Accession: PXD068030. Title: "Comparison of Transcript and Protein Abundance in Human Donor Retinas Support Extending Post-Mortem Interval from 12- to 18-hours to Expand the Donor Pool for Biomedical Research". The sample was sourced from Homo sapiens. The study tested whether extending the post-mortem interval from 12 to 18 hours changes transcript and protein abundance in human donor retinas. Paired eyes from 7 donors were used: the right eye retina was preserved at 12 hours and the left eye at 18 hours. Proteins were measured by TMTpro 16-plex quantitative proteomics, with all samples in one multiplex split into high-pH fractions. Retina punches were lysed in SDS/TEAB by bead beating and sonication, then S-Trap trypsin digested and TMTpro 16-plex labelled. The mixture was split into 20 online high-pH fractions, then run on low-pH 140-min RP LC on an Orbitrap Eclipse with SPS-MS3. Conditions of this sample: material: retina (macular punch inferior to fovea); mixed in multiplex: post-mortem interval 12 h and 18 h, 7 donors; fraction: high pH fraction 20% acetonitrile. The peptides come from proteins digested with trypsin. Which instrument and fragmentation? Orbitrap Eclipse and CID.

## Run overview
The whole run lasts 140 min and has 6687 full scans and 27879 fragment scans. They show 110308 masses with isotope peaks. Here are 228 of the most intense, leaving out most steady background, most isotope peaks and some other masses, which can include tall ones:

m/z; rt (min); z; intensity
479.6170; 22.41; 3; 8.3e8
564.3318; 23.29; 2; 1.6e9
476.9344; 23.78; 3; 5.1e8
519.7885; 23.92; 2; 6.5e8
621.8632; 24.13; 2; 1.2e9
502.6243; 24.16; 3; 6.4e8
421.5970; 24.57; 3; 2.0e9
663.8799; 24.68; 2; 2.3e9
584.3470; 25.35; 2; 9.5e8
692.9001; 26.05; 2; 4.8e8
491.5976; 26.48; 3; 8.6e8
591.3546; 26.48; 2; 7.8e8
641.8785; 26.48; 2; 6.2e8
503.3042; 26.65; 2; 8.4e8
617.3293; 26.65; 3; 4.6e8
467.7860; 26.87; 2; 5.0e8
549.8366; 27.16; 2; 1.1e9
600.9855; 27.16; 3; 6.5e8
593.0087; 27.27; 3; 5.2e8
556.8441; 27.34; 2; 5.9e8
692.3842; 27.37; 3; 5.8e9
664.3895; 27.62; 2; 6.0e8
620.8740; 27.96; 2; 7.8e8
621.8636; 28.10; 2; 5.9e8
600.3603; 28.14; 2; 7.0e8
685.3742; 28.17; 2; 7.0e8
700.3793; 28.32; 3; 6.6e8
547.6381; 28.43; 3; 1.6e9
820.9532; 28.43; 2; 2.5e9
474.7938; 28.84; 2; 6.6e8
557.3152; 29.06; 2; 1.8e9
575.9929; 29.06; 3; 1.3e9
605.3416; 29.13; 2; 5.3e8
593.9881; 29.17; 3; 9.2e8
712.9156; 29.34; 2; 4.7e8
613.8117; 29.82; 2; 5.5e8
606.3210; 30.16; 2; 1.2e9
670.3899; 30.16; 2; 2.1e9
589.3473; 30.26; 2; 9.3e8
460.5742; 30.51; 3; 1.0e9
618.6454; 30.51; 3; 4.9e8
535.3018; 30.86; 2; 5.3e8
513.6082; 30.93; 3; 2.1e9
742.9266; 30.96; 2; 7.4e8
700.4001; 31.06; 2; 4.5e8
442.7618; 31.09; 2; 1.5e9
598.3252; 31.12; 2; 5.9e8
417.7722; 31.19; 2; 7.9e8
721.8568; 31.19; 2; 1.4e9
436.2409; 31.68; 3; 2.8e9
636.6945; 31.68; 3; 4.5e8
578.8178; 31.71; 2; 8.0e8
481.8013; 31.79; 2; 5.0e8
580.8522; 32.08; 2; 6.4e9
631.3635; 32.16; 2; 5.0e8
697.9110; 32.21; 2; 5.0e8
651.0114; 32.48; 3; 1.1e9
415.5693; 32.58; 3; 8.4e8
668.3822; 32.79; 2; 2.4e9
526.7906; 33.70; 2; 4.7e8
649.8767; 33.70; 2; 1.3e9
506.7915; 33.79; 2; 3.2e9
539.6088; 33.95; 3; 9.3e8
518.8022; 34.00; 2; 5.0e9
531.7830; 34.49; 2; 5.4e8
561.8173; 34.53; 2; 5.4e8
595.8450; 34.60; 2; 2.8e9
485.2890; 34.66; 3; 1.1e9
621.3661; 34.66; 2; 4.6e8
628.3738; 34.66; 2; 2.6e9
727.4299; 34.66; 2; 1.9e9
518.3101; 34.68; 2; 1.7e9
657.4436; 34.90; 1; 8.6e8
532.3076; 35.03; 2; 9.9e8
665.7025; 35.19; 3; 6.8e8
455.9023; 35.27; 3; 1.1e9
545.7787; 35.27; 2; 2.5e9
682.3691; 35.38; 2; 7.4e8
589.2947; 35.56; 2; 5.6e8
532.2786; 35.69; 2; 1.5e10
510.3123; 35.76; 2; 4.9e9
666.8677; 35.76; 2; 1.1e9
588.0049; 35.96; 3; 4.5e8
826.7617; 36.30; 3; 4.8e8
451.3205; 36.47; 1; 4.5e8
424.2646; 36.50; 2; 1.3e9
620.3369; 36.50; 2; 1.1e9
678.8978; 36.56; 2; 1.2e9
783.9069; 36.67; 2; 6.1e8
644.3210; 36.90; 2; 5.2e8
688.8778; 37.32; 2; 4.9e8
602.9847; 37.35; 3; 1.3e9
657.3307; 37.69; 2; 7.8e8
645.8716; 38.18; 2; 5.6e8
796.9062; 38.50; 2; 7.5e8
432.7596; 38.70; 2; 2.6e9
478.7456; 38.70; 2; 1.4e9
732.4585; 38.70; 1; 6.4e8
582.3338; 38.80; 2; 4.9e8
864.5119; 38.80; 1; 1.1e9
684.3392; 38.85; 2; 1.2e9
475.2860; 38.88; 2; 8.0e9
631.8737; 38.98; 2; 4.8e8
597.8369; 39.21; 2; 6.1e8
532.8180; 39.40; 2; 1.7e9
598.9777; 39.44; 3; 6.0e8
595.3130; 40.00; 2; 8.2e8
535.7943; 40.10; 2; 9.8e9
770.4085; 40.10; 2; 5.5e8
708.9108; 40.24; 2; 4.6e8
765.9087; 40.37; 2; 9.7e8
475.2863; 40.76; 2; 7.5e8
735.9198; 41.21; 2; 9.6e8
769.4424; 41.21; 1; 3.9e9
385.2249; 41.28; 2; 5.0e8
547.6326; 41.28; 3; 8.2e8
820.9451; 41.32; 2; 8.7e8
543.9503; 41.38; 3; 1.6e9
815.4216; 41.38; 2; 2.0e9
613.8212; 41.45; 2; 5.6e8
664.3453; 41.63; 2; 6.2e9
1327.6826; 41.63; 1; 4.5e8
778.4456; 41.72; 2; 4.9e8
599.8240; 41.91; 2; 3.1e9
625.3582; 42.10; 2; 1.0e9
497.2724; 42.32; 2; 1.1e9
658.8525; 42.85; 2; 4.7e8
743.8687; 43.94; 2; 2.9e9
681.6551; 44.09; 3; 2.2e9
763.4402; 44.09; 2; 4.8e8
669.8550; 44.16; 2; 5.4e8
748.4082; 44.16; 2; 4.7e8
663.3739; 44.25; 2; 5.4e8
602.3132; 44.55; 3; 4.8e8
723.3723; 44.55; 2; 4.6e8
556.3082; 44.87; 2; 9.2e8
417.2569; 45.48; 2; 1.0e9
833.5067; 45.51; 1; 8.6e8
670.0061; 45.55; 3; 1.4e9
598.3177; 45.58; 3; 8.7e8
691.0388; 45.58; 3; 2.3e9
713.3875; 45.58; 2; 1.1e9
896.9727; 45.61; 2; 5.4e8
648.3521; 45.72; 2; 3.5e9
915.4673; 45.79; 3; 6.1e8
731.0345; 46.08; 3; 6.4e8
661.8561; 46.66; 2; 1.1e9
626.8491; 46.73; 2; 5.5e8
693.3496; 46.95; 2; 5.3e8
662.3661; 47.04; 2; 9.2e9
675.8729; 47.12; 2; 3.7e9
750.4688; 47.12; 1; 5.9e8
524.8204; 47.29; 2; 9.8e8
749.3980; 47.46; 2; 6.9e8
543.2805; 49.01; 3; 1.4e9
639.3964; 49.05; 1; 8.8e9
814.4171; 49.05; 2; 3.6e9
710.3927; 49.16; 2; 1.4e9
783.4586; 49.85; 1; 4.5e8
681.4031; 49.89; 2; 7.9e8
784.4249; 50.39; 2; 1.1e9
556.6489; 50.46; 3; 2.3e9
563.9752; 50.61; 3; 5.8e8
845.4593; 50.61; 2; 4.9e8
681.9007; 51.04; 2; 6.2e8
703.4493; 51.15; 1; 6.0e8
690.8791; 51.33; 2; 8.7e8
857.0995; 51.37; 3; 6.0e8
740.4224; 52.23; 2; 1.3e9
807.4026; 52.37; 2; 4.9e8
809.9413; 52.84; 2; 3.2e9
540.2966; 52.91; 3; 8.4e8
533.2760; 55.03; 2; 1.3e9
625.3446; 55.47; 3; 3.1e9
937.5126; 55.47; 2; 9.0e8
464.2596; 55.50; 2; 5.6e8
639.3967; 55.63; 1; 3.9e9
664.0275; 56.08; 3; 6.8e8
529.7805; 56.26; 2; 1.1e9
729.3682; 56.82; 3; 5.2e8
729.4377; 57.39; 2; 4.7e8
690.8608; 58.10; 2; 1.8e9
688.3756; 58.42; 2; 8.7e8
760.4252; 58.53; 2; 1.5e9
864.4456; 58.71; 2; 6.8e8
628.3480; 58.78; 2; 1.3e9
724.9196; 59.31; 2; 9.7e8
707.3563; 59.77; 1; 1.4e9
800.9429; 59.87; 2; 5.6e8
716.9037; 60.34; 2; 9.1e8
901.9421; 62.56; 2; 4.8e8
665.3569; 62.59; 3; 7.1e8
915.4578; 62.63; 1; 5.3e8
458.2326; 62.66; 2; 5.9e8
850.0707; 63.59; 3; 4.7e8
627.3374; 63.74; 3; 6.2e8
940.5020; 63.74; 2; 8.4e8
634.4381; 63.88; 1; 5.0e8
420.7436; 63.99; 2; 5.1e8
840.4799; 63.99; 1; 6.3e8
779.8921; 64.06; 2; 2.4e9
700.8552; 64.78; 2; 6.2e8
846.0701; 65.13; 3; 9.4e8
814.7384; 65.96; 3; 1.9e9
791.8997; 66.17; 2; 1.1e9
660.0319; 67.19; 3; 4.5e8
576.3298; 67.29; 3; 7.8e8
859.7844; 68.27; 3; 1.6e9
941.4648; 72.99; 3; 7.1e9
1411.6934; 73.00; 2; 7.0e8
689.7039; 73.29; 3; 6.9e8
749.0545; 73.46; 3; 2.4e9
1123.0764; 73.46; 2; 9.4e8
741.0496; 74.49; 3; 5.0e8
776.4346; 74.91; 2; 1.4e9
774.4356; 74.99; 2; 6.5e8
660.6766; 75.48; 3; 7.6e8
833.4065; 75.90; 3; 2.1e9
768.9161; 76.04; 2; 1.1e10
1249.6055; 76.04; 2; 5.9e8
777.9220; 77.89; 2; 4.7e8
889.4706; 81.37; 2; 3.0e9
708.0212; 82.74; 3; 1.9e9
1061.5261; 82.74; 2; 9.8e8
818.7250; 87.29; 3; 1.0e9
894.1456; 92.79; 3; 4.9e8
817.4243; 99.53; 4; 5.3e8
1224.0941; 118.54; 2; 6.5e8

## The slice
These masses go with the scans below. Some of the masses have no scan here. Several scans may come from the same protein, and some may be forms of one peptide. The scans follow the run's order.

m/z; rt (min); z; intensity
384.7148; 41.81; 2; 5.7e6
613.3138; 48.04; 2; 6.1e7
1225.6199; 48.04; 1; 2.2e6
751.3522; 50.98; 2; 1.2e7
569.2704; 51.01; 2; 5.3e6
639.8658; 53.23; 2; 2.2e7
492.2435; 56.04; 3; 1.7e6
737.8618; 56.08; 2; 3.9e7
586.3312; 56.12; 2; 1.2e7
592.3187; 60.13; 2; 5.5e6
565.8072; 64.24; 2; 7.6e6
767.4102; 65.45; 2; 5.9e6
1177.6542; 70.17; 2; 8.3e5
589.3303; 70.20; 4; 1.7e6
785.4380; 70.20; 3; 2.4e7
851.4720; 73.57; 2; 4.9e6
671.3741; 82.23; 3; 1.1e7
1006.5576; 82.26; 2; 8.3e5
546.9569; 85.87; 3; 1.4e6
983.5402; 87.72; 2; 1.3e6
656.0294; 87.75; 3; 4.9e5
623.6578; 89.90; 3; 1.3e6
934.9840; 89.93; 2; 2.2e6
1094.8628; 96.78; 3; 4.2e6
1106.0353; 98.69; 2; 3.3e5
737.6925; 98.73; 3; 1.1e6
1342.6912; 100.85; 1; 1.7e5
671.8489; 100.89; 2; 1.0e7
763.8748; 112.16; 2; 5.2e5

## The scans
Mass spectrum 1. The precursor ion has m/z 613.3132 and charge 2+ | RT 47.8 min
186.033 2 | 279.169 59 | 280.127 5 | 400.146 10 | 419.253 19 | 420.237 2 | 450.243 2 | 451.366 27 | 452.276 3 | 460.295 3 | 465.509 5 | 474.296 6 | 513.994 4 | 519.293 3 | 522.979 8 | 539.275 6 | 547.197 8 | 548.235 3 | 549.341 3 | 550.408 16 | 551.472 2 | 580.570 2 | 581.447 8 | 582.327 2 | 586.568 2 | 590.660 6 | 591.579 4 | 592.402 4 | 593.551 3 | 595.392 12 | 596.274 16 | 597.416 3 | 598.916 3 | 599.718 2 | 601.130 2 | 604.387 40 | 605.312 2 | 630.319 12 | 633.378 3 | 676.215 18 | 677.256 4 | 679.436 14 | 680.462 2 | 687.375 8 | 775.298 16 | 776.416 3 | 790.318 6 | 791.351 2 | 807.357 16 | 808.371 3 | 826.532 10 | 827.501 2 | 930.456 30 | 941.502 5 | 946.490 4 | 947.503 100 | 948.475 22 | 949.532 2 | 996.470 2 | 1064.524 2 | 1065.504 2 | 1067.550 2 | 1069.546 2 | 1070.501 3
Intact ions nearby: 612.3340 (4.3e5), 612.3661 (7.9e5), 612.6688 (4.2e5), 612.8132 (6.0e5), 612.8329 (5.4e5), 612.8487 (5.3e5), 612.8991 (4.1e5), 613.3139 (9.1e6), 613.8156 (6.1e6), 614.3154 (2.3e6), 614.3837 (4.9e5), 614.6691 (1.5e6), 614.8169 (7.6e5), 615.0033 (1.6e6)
Best candidate: [TMTpro]-NPNGPYPY - 0.98
Source protein: Heterogeneous nuclear ribonucleoprotein L (HNRNPL, P14866)
Identified fragments: 947.503 is b6, 930.456 is b6-NH3, 419.253 is b1, 596.274 is y5, 807.357 is y7, 687.375 is b4, 790.318 is y7-NH3, 808.371 is y7+i

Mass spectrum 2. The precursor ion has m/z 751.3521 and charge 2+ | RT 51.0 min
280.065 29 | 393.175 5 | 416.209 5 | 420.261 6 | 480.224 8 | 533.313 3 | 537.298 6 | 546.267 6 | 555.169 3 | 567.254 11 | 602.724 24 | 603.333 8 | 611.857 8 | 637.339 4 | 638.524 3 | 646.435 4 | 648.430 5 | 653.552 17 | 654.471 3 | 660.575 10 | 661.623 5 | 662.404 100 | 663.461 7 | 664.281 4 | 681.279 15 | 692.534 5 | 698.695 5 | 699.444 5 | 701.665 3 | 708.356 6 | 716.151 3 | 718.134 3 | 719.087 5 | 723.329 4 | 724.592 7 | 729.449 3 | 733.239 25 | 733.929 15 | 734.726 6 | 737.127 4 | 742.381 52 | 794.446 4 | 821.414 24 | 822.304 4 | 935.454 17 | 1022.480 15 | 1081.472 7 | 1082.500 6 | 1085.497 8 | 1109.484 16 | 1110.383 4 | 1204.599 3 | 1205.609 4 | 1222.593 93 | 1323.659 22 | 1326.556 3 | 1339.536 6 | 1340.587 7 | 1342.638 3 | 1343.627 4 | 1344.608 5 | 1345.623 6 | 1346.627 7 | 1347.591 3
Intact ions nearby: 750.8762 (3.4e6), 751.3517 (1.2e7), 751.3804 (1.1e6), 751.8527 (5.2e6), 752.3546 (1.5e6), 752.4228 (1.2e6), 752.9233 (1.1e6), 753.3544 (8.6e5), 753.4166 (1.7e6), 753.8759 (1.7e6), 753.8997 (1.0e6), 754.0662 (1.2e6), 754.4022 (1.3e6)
Best candidate: [TMTpro]-GC[Carbamidomethyl]DALNSSLTC[Carbamidomethyl] - 0.99
Source protein: Phosducin (PDC, P20941)
Identified fragments: 1222.593 is b9, 821.414 is b5, 1323.659 is b10, 935.454 is b6, 1109.484 is b8, 1022.480 is b7, 681.279 is y6, 567.254 is y5, 480.224 is y4, 708.356 is b4, 393.175 is y3, 664.281 is y6-NH3, 1205.609 is b9-NH3, 1204.599 is b9-H2O

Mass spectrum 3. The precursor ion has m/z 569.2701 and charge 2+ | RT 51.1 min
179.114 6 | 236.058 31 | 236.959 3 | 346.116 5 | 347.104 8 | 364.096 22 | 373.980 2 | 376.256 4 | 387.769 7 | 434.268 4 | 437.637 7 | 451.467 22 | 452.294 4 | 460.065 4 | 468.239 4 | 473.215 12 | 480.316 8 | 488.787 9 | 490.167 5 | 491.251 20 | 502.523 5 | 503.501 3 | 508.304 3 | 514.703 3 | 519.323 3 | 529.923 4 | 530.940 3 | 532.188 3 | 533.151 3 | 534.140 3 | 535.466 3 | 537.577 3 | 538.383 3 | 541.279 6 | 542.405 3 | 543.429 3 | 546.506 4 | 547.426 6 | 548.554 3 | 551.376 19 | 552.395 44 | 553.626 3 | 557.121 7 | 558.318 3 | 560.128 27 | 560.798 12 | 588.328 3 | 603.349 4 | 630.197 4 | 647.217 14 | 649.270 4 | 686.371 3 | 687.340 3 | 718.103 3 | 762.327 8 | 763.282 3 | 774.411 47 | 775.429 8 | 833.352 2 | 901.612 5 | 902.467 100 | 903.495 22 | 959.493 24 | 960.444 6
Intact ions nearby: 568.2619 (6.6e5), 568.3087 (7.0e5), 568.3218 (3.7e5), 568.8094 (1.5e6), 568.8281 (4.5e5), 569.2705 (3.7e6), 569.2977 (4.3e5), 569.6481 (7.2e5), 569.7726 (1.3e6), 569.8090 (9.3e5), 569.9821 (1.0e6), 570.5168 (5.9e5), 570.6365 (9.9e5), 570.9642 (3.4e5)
Best candidate: [TMTpro]-ADPWQGC[Carbamidomethyl] - 0.98
Source protein: Small ribosomal subunit protein bS21m (MRPS21, P82921)
Identified fragments: 902.467 is b5, 774.411 is b4, 959.493 is b6, 347.104 is y3-NH3, 346.116 is y3-H2O, 376.256 is b1, 588.328 is b3

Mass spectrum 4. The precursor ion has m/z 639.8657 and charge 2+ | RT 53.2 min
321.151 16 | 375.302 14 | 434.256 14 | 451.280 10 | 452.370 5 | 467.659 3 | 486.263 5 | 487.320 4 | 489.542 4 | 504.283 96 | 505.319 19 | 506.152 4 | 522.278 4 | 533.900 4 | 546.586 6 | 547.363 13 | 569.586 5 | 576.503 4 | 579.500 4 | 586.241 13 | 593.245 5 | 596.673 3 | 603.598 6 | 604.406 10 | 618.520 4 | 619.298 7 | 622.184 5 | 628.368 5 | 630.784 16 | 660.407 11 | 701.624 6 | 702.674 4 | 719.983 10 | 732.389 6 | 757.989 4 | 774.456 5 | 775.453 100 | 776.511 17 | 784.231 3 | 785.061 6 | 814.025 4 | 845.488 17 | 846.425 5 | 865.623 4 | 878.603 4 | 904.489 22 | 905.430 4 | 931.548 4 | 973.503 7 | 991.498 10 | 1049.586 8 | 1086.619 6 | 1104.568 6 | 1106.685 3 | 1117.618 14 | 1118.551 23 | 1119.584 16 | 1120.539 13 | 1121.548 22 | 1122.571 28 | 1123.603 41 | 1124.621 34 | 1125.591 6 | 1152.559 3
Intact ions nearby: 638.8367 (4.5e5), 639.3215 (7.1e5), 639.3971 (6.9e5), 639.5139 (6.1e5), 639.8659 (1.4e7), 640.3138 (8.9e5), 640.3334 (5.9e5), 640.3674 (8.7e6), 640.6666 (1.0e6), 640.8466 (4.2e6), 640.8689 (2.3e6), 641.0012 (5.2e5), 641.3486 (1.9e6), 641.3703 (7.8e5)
Best candidate: [TMTpro]-EILDESLR - 0.99
Source protein: Programmed cell death 6-interacting protein (PDCD6IP, Q8WUM4)
Identified fragments: 775.453 is b4, 504.283 is y4, 904.489 is b5, 845.488 is y7, 434.256 is b1, 660.407 is b3, 991.498 is b6, 619.298 is y5, 973.503 is b6-H2O, 1104.568 is b7, 1086.619 is b7-H2O, 732.389 is y6, 486.263 is y4-H2O

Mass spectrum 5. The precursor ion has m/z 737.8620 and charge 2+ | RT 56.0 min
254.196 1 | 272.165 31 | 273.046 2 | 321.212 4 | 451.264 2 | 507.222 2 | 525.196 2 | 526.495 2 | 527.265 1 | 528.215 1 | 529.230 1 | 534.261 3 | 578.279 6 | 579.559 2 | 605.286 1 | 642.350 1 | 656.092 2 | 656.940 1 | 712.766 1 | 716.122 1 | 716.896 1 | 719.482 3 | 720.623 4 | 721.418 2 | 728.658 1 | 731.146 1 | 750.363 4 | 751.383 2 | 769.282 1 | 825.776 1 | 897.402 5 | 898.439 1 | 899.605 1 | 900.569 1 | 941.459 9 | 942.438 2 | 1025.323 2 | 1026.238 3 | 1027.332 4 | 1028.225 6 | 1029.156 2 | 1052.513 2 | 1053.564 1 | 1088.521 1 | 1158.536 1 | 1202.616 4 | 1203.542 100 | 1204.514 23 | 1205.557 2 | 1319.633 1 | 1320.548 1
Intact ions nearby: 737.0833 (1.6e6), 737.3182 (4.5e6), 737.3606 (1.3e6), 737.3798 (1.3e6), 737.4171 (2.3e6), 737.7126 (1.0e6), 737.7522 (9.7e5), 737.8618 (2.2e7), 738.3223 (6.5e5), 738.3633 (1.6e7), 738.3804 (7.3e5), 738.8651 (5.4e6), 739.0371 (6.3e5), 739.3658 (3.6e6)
Best candidate: [TMTpro]-SADFTN[Deamidated]FDPR - 0.95
Source protein: Carbonic anhydrase 2 (CA2, P00918)
Identified fragments: 1203.542 is b8, 272.165 is y2, 941.459 is b6, 897.402 is y7, 750.363 is y6, 534.261 is y4, 1088.521 is b7

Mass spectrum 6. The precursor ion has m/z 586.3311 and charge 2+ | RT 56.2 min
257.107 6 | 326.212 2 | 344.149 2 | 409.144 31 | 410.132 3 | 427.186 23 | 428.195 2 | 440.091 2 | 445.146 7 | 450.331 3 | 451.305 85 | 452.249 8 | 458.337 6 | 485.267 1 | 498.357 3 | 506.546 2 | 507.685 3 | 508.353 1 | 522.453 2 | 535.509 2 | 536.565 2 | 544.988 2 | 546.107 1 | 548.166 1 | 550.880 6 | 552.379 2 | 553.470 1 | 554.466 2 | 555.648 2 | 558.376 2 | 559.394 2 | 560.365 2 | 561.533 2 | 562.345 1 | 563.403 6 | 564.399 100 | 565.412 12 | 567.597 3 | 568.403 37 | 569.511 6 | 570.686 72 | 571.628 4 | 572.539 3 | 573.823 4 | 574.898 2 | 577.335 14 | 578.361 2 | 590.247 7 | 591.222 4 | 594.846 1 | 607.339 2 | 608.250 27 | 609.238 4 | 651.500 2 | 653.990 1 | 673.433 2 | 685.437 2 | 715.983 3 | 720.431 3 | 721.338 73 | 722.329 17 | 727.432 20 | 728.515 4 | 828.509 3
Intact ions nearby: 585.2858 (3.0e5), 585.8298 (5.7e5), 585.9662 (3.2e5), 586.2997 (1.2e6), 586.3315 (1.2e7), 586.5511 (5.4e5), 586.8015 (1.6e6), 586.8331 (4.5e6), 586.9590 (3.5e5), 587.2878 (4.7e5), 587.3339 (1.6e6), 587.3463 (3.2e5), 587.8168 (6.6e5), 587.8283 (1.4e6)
Best candidate: LDDTYIK[TMTpro] - 0.95
Source protein: DnaJ homolog subfamily C member 7 (DNAJC7, Q99615)
Identified fragments: 564.399 is y2, 721.338 is b6, 608.250 is b5, 427.186 is b4-H2O, 722.329 is b6+i, 565.412 is y2+i, 590.247 is b5-H2O, 828.509 is y4, 428.195 is b4-H2O+i, 344.149 is b3

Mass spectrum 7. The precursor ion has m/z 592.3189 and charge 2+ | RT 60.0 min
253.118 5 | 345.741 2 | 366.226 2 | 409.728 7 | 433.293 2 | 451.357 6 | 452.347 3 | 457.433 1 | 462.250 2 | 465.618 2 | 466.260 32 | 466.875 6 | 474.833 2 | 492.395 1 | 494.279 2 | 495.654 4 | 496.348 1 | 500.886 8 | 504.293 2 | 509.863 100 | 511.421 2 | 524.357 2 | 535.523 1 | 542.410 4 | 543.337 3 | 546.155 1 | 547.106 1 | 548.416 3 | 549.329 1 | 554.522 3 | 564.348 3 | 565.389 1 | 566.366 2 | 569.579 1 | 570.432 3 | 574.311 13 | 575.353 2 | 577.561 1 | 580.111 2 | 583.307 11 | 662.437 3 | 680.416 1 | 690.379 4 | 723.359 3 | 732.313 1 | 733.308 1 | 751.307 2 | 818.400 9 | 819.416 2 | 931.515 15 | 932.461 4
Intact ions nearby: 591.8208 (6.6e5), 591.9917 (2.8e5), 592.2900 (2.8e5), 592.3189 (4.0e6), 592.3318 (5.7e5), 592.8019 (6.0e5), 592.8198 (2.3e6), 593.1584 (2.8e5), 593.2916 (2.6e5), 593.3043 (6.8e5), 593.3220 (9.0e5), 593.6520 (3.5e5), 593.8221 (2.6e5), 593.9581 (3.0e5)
Best candidate: [TMTpro]-GAAGEQLSF - 0.99
Source protein: Dynactin subunit 1 (DCTN1, Q14203)
Identified fragments: 931.515 is b7, 583.307 is p-H2O²⁺, 818.400 is b6, 253.118 is y2, 690.379 is b5, 543.337 is b4-H2O, 494.279 is y4, 504.293 is b3, 819.416 is b6+i

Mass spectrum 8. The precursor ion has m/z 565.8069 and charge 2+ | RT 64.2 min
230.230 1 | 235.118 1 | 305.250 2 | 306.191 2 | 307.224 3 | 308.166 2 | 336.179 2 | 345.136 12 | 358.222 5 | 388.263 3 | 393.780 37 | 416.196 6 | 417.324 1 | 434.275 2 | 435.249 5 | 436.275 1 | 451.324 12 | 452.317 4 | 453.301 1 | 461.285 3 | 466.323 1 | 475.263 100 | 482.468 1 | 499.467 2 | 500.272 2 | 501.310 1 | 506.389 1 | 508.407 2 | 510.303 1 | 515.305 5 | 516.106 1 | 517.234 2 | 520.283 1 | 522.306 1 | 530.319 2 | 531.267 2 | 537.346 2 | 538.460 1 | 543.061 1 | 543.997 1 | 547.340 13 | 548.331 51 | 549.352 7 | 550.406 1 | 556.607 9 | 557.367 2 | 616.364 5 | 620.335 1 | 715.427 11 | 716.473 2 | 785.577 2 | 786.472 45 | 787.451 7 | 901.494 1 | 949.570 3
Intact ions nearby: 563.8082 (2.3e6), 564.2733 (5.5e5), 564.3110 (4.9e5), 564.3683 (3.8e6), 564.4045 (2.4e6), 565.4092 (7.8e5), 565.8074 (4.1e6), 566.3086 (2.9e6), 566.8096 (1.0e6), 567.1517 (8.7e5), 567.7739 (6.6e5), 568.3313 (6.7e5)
Best candidate: [TMTpro]-DPVVAYY - 0.95
Source protein: Vacuolar protein sorting-associated protein VTA1 homolog (VTA1, Q9NP79)
Identified fragments: 786.472 is b5, 345.136 is y2, 715.427 is b4, 416.196 is y3, 616.364 is b3

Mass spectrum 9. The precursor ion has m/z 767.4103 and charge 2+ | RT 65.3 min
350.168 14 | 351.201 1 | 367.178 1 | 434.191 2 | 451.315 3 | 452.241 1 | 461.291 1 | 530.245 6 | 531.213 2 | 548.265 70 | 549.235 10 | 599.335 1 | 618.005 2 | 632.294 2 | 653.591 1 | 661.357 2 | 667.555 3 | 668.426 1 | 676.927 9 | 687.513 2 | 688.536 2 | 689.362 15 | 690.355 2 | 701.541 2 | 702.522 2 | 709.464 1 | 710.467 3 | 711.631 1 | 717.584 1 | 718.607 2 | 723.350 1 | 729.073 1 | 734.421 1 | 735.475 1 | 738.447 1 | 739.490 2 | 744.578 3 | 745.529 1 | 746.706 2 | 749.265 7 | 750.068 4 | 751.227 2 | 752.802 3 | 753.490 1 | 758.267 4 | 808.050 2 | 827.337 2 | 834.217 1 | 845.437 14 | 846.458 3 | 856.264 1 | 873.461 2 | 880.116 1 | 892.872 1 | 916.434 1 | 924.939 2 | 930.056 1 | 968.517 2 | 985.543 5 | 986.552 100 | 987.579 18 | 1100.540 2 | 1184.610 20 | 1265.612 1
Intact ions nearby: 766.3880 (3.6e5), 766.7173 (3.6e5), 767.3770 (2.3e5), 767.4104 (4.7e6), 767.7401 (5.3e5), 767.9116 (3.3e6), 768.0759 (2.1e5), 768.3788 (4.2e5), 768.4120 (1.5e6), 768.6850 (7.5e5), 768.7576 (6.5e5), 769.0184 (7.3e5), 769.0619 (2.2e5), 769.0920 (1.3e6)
Best candidate: [TMTpro]-EPSAPSIPTPAY - 0.30
Source protein: Programmed cell death 6-interacting protein (PDCD6IP, Q8WUM4), if the peptide is right
Identified fragments: 986.552 is b7, 548.265 is y5, 1184.610 is b9, 689.362 is b4, 350.168 is y3, 845.437 is y8, 530.245 is y5-H2O, 1100.540 is y11, 690.355 is b4+i, 661.357 is y6, 968.517 is b7-H2O, 873.461 is b6, 916.434 is y9

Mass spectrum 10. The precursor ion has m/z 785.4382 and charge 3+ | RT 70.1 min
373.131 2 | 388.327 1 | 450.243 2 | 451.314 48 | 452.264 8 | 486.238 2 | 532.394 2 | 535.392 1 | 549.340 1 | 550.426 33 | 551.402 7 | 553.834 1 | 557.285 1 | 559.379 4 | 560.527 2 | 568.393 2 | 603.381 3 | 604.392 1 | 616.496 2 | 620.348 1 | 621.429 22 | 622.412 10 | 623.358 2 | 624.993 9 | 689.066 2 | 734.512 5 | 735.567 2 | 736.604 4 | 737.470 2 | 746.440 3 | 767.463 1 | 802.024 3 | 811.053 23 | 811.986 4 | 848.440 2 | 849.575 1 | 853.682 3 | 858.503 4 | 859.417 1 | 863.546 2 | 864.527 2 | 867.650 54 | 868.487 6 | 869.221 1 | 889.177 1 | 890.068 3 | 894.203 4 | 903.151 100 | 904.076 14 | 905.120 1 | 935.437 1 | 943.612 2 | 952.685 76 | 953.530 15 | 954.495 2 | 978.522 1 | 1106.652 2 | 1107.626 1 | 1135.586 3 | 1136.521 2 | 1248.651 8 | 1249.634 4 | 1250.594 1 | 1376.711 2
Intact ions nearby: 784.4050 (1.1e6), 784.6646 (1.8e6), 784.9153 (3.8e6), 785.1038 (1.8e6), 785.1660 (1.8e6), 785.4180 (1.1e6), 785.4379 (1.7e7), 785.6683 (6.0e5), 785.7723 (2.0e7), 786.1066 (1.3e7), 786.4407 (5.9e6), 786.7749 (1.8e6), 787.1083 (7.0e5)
Best candidate: [TMTpro]-ETSPESSLIQDEIAVK[TMTpro] - 0.99
Source protein: Microtubule-associated protein 2 (MAP2, P11137)
Identified fragments: 451.314 is y1, 621.429 is y3, 1248.651 is b9, 734.512 is y4, 1249.634 is b9+i, 858.503 is y13-NH3²⁺, 1135.586 is b8, 863.546 is y5, 1376.711 is b10, 1106.652 is y7, 848.440 is b5, 935.437 is b6, 553.834 is y7²⁺, 604.392 is y3-NH3

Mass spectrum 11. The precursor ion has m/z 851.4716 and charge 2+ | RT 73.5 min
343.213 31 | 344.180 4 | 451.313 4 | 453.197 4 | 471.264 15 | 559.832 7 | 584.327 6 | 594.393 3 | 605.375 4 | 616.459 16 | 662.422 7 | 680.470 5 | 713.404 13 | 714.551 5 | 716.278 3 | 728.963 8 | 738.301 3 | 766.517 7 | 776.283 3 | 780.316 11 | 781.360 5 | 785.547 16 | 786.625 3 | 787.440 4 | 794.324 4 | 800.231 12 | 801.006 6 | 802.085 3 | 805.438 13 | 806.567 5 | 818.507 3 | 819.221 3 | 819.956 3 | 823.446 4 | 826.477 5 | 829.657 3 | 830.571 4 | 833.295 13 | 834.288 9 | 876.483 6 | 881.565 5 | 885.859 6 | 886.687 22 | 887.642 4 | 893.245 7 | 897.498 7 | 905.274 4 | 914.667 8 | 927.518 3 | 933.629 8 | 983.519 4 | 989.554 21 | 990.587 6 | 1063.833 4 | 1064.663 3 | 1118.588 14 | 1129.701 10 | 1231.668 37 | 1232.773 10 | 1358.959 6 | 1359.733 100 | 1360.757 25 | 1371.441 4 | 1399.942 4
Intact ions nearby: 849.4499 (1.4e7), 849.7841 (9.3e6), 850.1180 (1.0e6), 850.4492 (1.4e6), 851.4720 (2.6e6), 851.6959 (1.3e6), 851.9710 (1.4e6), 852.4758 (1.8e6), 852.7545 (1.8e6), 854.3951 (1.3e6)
Best candidate: [TMTpro]-TQDGVALEIQPLN - 0.99
Source protein: Plasma membrane calcium-transporting ATPase 4 (ATP2B4, P23634)
Identified fragments: 1359.733 is b10, 1231.668 is b9, 1360.757 is b10+i, 989.554 is b7, 471.264 is y4, 1118.588 is b8, 713.404 is y6, 805.438 is b5, 897.498 is y8, 584.327 is y5, 876.483 is b6, 826.477 is y7, 787.440 is b5-H2O

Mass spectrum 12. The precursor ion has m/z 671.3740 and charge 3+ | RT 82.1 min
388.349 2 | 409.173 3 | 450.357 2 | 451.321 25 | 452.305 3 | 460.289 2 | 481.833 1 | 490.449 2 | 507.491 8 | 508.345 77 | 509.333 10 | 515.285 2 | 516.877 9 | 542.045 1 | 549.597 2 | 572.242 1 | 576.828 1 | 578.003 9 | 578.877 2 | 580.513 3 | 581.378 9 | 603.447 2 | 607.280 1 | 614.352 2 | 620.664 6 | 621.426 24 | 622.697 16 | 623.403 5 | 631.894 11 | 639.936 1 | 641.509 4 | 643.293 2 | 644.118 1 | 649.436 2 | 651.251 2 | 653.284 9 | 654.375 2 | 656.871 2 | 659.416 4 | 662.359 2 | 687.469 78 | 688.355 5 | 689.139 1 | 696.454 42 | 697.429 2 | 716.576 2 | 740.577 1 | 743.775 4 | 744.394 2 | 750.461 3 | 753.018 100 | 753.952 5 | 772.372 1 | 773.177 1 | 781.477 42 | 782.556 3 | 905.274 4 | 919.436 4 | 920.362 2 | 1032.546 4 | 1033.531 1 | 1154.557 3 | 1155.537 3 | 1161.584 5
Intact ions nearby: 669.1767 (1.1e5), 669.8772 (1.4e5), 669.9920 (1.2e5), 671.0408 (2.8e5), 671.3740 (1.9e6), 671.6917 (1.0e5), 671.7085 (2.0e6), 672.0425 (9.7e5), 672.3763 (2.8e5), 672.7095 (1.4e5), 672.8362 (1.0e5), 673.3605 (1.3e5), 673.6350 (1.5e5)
Best candidate: [TMTpro]-DLEEQIETELGK[TMTpro] - 0.99
Source protein: Coiled-coil domain-containing protein 22 (CCDC22, O60826)
Identified fragments: 508.345 is y2, 451.321 is y1, 621.426 is y3, 1161.584 is b7, 1032.546 is b6, 919.436 is b5, 750.461 is y4, 662.359 is b3

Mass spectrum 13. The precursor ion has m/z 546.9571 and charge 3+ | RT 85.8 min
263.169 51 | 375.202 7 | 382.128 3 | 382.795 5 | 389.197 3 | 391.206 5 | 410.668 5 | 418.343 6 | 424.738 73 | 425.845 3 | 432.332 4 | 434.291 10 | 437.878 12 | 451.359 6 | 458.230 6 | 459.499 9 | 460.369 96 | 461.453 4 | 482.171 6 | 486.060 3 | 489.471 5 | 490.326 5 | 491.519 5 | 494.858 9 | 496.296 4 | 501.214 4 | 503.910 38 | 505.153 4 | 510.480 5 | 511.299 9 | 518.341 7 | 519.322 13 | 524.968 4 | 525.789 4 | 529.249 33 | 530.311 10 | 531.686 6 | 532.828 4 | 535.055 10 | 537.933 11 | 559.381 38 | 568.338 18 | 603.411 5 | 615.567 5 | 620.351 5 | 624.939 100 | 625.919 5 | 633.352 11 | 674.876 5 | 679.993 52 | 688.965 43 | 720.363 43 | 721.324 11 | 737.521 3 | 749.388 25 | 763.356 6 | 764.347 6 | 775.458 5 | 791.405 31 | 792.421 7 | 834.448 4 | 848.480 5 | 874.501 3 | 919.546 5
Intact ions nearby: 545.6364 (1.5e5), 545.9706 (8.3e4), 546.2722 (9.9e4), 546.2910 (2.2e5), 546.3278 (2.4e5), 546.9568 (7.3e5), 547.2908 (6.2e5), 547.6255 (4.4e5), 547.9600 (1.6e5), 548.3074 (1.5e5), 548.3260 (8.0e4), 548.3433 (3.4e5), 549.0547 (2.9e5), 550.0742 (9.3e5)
Best candidate: [TMTpro]-SVEEVASEIQPF - 0.80
Source protein: Desmoplakin (DSP, P15924), if the peptide is right
Identified fragments: 720.363 is y6, 791.405 is y7, 749.388 is b4, 633.352 is y5, 792.421 is y7+i, 848.480 is b5, 620.351 is b3, 919.546 is b6, 391.206 is y3

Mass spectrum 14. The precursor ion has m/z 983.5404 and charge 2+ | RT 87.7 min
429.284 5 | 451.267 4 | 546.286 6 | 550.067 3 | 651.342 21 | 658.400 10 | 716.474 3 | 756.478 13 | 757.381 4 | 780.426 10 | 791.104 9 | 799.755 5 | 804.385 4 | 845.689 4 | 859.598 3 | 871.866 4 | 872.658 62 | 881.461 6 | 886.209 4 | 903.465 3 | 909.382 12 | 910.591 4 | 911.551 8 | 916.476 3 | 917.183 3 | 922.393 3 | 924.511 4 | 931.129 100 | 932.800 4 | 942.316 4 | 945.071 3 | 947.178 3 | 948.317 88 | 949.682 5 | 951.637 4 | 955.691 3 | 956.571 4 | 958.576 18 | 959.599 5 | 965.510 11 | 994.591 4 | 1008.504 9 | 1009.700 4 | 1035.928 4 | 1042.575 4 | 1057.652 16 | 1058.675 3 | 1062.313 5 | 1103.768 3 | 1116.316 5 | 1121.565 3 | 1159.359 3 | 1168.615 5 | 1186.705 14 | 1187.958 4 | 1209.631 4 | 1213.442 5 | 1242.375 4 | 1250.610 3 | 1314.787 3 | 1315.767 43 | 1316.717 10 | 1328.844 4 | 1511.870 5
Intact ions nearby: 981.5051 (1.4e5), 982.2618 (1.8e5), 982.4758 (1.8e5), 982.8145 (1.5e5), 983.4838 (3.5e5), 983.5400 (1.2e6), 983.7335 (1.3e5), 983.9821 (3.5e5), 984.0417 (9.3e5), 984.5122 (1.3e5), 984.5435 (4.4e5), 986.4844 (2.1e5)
Best candidate: [TMTpro]-VVNVEIVEEPVSYVS - 0.99
Source protein: Synemin (SYNM, O15061)
Identified fragments: 1315.767 is b9, 651.342 is y6, 958.576 is b6, 1057.652 is b7, 1186.705 is b8, 1008.504 is y9, 546.286 is int. PVSYV, 1511.870 is b11, 716.474 is b4, 1250.610 is y11, 1121.565 is y10

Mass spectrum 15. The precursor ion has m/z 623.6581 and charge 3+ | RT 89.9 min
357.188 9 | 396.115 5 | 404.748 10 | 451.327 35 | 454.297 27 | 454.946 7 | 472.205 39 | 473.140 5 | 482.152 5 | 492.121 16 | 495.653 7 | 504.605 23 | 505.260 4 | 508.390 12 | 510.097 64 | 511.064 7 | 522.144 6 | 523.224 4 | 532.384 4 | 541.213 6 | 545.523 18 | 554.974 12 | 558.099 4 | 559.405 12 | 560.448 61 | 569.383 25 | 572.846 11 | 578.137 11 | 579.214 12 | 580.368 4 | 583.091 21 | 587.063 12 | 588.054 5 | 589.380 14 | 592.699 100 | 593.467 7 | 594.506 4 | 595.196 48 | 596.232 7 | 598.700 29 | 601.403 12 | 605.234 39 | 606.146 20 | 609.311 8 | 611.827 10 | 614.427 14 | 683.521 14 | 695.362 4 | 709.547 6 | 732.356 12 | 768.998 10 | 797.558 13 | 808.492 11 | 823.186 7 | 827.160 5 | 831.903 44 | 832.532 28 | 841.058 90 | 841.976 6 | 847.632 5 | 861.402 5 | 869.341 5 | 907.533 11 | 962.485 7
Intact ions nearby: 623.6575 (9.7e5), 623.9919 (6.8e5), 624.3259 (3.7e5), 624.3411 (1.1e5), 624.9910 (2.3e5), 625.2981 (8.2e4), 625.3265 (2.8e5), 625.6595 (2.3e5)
Best candidate: [TMTpro]-GADFLVTEVENGGSLG - 0.85
Source protein: Pyruvate kinase PKM (PKM, P14618)
Identified fragments: 732.356 is y8, 907.533 is b6, 861.402 is y9, 695.362 is b4

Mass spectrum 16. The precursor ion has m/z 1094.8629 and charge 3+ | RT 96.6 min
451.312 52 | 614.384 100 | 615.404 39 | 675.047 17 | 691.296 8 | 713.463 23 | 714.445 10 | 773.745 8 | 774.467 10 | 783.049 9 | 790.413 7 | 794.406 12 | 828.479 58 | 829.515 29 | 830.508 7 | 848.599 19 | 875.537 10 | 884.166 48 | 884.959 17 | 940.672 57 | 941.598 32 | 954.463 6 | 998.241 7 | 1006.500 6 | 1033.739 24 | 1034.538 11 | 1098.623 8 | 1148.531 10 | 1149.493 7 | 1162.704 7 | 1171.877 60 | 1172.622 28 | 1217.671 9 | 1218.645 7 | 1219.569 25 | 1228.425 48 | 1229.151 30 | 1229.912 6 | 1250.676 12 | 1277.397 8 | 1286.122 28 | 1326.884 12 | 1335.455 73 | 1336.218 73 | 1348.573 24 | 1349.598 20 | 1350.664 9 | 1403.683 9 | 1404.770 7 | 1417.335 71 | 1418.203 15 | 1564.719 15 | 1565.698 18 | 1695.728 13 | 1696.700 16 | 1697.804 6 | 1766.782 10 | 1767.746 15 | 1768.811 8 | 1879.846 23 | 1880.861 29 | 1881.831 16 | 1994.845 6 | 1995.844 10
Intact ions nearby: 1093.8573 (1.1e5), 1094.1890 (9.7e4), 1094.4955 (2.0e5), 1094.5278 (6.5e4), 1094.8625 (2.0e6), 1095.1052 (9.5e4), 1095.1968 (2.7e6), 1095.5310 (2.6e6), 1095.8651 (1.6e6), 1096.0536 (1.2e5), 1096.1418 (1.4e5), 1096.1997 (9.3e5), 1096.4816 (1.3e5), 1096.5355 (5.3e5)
Best candidate: [TMTpro]-MENDPQEAESEMALDAEFLDVYK[TMTpro] - 0.99
Source protein: Rab-like protein 6 (RABL6, Q3YEC7)
Identified fragments: 614.384 is y2, 828.479 is y4, 451.312 is y1, 941.598 is y5, 1880.861 is b14+i, 1219.569 is b8, 1348.573 is b9, 713.463 is y3, 1879.846 is b14, 1349.598 is b9+i, 1565.698 is b11+i, 1564.719 is b11, 1695.728 is b12, 794.406 is y11²⁺, 1995.844 is b15+i, 1766.782 is b13, 1148.531 is b7, 1217.671 is y7, 1403.683 is y9, 1350.664 is y21-H2O²⁺, 1994.845 is b15

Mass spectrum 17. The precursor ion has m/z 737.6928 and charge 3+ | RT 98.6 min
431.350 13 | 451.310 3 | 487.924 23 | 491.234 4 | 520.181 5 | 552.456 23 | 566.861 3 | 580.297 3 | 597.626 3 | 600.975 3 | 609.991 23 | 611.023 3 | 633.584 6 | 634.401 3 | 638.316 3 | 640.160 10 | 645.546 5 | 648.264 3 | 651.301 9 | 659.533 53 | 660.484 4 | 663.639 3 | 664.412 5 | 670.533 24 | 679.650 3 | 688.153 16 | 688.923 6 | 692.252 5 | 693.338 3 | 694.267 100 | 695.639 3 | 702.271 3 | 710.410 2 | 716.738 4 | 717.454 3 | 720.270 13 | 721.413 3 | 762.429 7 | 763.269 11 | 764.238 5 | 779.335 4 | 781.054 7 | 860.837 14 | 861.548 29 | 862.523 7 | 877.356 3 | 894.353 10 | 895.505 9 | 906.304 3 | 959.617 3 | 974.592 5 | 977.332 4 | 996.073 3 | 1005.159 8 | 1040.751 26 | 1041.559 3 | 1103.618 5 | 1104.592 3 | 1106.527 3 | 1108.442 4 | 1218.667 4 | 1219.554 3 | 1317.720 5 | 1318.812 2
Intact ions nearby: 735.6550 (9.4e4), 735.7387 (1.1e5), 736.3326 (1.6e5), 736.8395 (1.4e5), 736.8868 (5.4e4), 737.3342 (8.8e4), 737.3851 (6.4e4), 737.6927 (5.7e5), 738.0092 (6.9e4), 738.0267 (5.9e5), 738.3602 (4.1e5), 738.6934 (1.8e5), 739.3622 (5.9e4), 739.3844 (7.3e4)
Best candidate: [TMTpro]-TLDQVLEDVDQC[Carbamidomethyl]C[Carbamidomethyl]QAL - 0.90
Source protein: Metaxin-2 (MTX2, O75431)
Identified fragments: 894.353 is y7, 762.429 is b4, 1317.720 is b9, 974.592 is b6, 1103.618 is b7, 779.335 is y6, 1218.667 is b8, 491.234 is y4, 1108.442 is y9, 877.356 is y7-NH3, 634.401 is b3

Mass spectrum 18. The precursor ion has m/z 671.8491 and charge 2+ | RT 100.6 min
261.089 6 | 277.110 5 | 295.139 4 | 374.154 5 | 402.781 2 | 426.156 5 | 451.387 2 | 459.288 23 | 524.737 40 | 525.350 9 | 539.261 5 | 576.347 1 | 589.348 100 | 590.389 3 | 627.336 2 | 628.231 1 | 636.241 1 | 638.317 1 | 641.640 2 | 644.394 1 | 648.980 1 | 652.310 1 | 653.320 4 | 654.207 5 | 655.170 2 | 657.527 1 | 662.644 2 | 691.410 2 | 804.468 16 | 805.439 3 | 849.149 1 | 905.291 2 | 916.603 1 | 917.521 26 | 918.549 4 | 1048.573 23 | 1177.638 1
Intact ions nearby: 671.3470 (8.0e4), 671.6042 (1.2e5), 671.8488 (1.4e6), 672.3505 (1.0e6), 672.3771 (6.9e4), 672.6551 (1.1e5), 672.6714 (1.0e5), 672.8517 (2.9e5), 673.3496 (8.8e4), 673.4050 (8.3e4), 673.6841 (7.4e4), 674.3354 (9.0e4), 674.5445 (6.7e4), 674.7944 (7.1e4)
Best candidate: [TMTpro]-GDVDILMEF - 0.99
Source protein: Cytochrome b-c1 complex subunit 2, mitochondrial (UQCRC2, P22695)
Identified fragments: 917.521 is b6, 1048.573 is b7, 804.468 is b5, 277.110 is y2-H2O, 539.261 is y4, 426.156 is y3, 295.139 is y2, 576.347 is b3, 1177.638 is b8

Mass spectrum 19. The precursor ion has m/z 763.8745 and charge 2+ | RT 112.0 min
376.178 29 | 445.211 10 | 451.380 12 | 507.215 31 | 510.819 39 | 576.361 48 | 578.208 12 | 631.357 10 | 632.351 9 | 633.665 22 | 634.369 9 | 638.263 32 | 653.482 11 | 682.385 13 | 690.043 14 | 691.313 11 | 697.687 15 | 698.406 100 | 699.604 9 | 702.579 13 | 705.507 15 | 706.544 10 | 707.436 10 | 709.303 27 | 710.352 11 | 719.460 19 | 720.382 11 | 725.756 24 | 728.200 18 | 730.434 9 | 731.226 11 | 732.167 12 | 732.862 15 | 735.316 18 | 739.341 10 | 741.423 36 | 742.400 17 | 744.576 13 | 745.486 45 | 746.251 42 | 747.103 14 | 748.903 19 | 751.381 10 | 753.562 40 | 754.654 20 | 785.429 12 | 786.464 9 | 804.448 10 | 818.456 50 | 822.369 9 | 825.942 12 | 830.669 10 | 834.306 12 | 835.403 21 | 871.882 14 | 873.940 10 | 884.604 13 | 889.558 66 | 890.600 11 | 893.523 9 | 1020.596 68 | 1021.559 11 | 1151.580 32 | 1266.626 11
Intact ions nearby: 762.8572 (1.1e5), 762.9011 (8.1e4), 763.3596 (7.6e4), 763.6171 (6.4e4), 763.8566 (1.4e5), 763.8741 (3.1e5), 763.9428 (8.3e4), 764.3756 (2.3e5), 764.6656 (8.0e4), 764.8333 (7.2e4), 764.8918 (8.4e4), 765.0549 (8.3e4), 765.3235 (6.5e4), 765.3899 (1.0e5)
Best candidate: [TMTpro]-GDDLLAMMDEL - 0.99
Source protein: Protein OSCP1 (OSCP1, Q8WVF1)
Identified fragments: 818.456 is b5, 1151.580 is b8, 638.263 is y5, 507.215 is y4, 376.178 is y3, 709.303 is y6, 691.313 is y6-H2O, 1266.626 is b9, 822.369 is y7

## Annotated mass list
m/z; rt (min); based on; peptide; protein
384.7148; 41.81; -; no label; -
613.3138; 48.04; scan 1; [TMTpro]-NPNGPYPY; HNRNPL
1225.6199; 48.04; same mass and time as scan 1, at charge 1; [TMTpro]-NPNGPYPY; HNRNPL
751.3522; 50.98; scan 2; [TMTpro]-GC[Carbamidomethyl]DALNSSLTC[Carbamidomethyl]; PDC
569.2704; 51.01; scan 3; [TMTpro]-ADPWQGC[Carbamidomethyl]; MRPS21
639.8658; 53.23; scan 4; [TMTpro]-EILDESLR; PDCD6IP
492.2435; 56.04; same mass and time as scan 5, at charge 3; [TMTpro]-SADFTN[Deamidated]FDPR; CA2
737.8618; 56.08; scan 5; [TMTpro]-SADFTN[Deamidated]FDPR; CA2
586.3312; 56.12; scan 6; LDDTYIK[TMTpro]; DNAJC7
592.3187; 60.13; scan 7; [TMTpro]-GAAGEQLSF; DCTN1
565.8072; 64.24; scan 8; [TMTpro]-DPVVAYY; VTA1
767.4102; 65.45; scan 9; [TMTpro]-EPSAPSIPTPAY (only a guess); PDCD6IP, if the peptide is right
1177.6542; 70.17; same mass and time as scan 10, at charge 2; [TMTpro]-ETSPESSLIQDEIAVK[TMTpro]; MAP2
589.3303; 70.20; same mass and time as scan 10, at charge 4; [TMTpro]-ETSPESSLIQDEIAVK[TMTpro]; MAP2
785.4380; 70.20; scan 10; [TMTpro]-ETSPESSLIQDEIAVK[TMTpro]; MAP2
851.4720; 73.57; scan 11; [TMTpro]-TQDGVALEIQPLN; ATP2B4
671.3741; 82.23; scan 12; [TMTpro]-DLEEQIETELGK[TMTpro]; CCDC22
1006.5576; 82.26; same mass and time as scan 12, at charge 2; [TMTpro]-DLEEQIETELGK[TMTpro]; CCDC22
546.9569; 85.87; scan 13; [TMTpro]-SVEEVASEIQPF (uncertain); DSP, if the peptide is right
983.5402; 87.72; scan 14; [TMTpro]-VVNVEIVEEPVSYVS; SYNM
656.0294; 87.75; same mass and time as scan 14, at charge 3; [TMTpro]-VVNVEIVEEPVSYVS; SYNM
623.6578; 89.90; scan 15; [TMTpro]-GADFLVTEVENGGSLG; PKM
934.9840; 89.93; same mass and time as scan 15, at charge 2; [TMTpro]-GADFLVTEVENGGSLG; PKM
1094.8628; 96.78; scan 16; [TMTpro]-MENDPQEAESEMALDAEFLDVYK[TMTpro]; RABL6
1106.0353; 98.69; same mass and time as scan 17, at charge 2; [TMTpro]-TLDQVLEDVDQC[Carbamidomethyl]C[Carbamidomethyl]QAL; MTX2
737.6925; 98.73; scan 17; [TMTpro]-TLDQVLEDVDQC[Carbamidomethyl]C[Carbamidomethyl]QAL; MTX2
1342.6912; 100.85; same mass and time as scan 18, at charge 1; [TMTpro]-GDVDILMEF; UQCRC2
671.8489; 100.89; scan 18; [TMTpro]-GDVDILMEF; UQCRC2
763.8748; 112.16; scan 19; [TMTpro]-GDDLLAMMDEL; OSCP1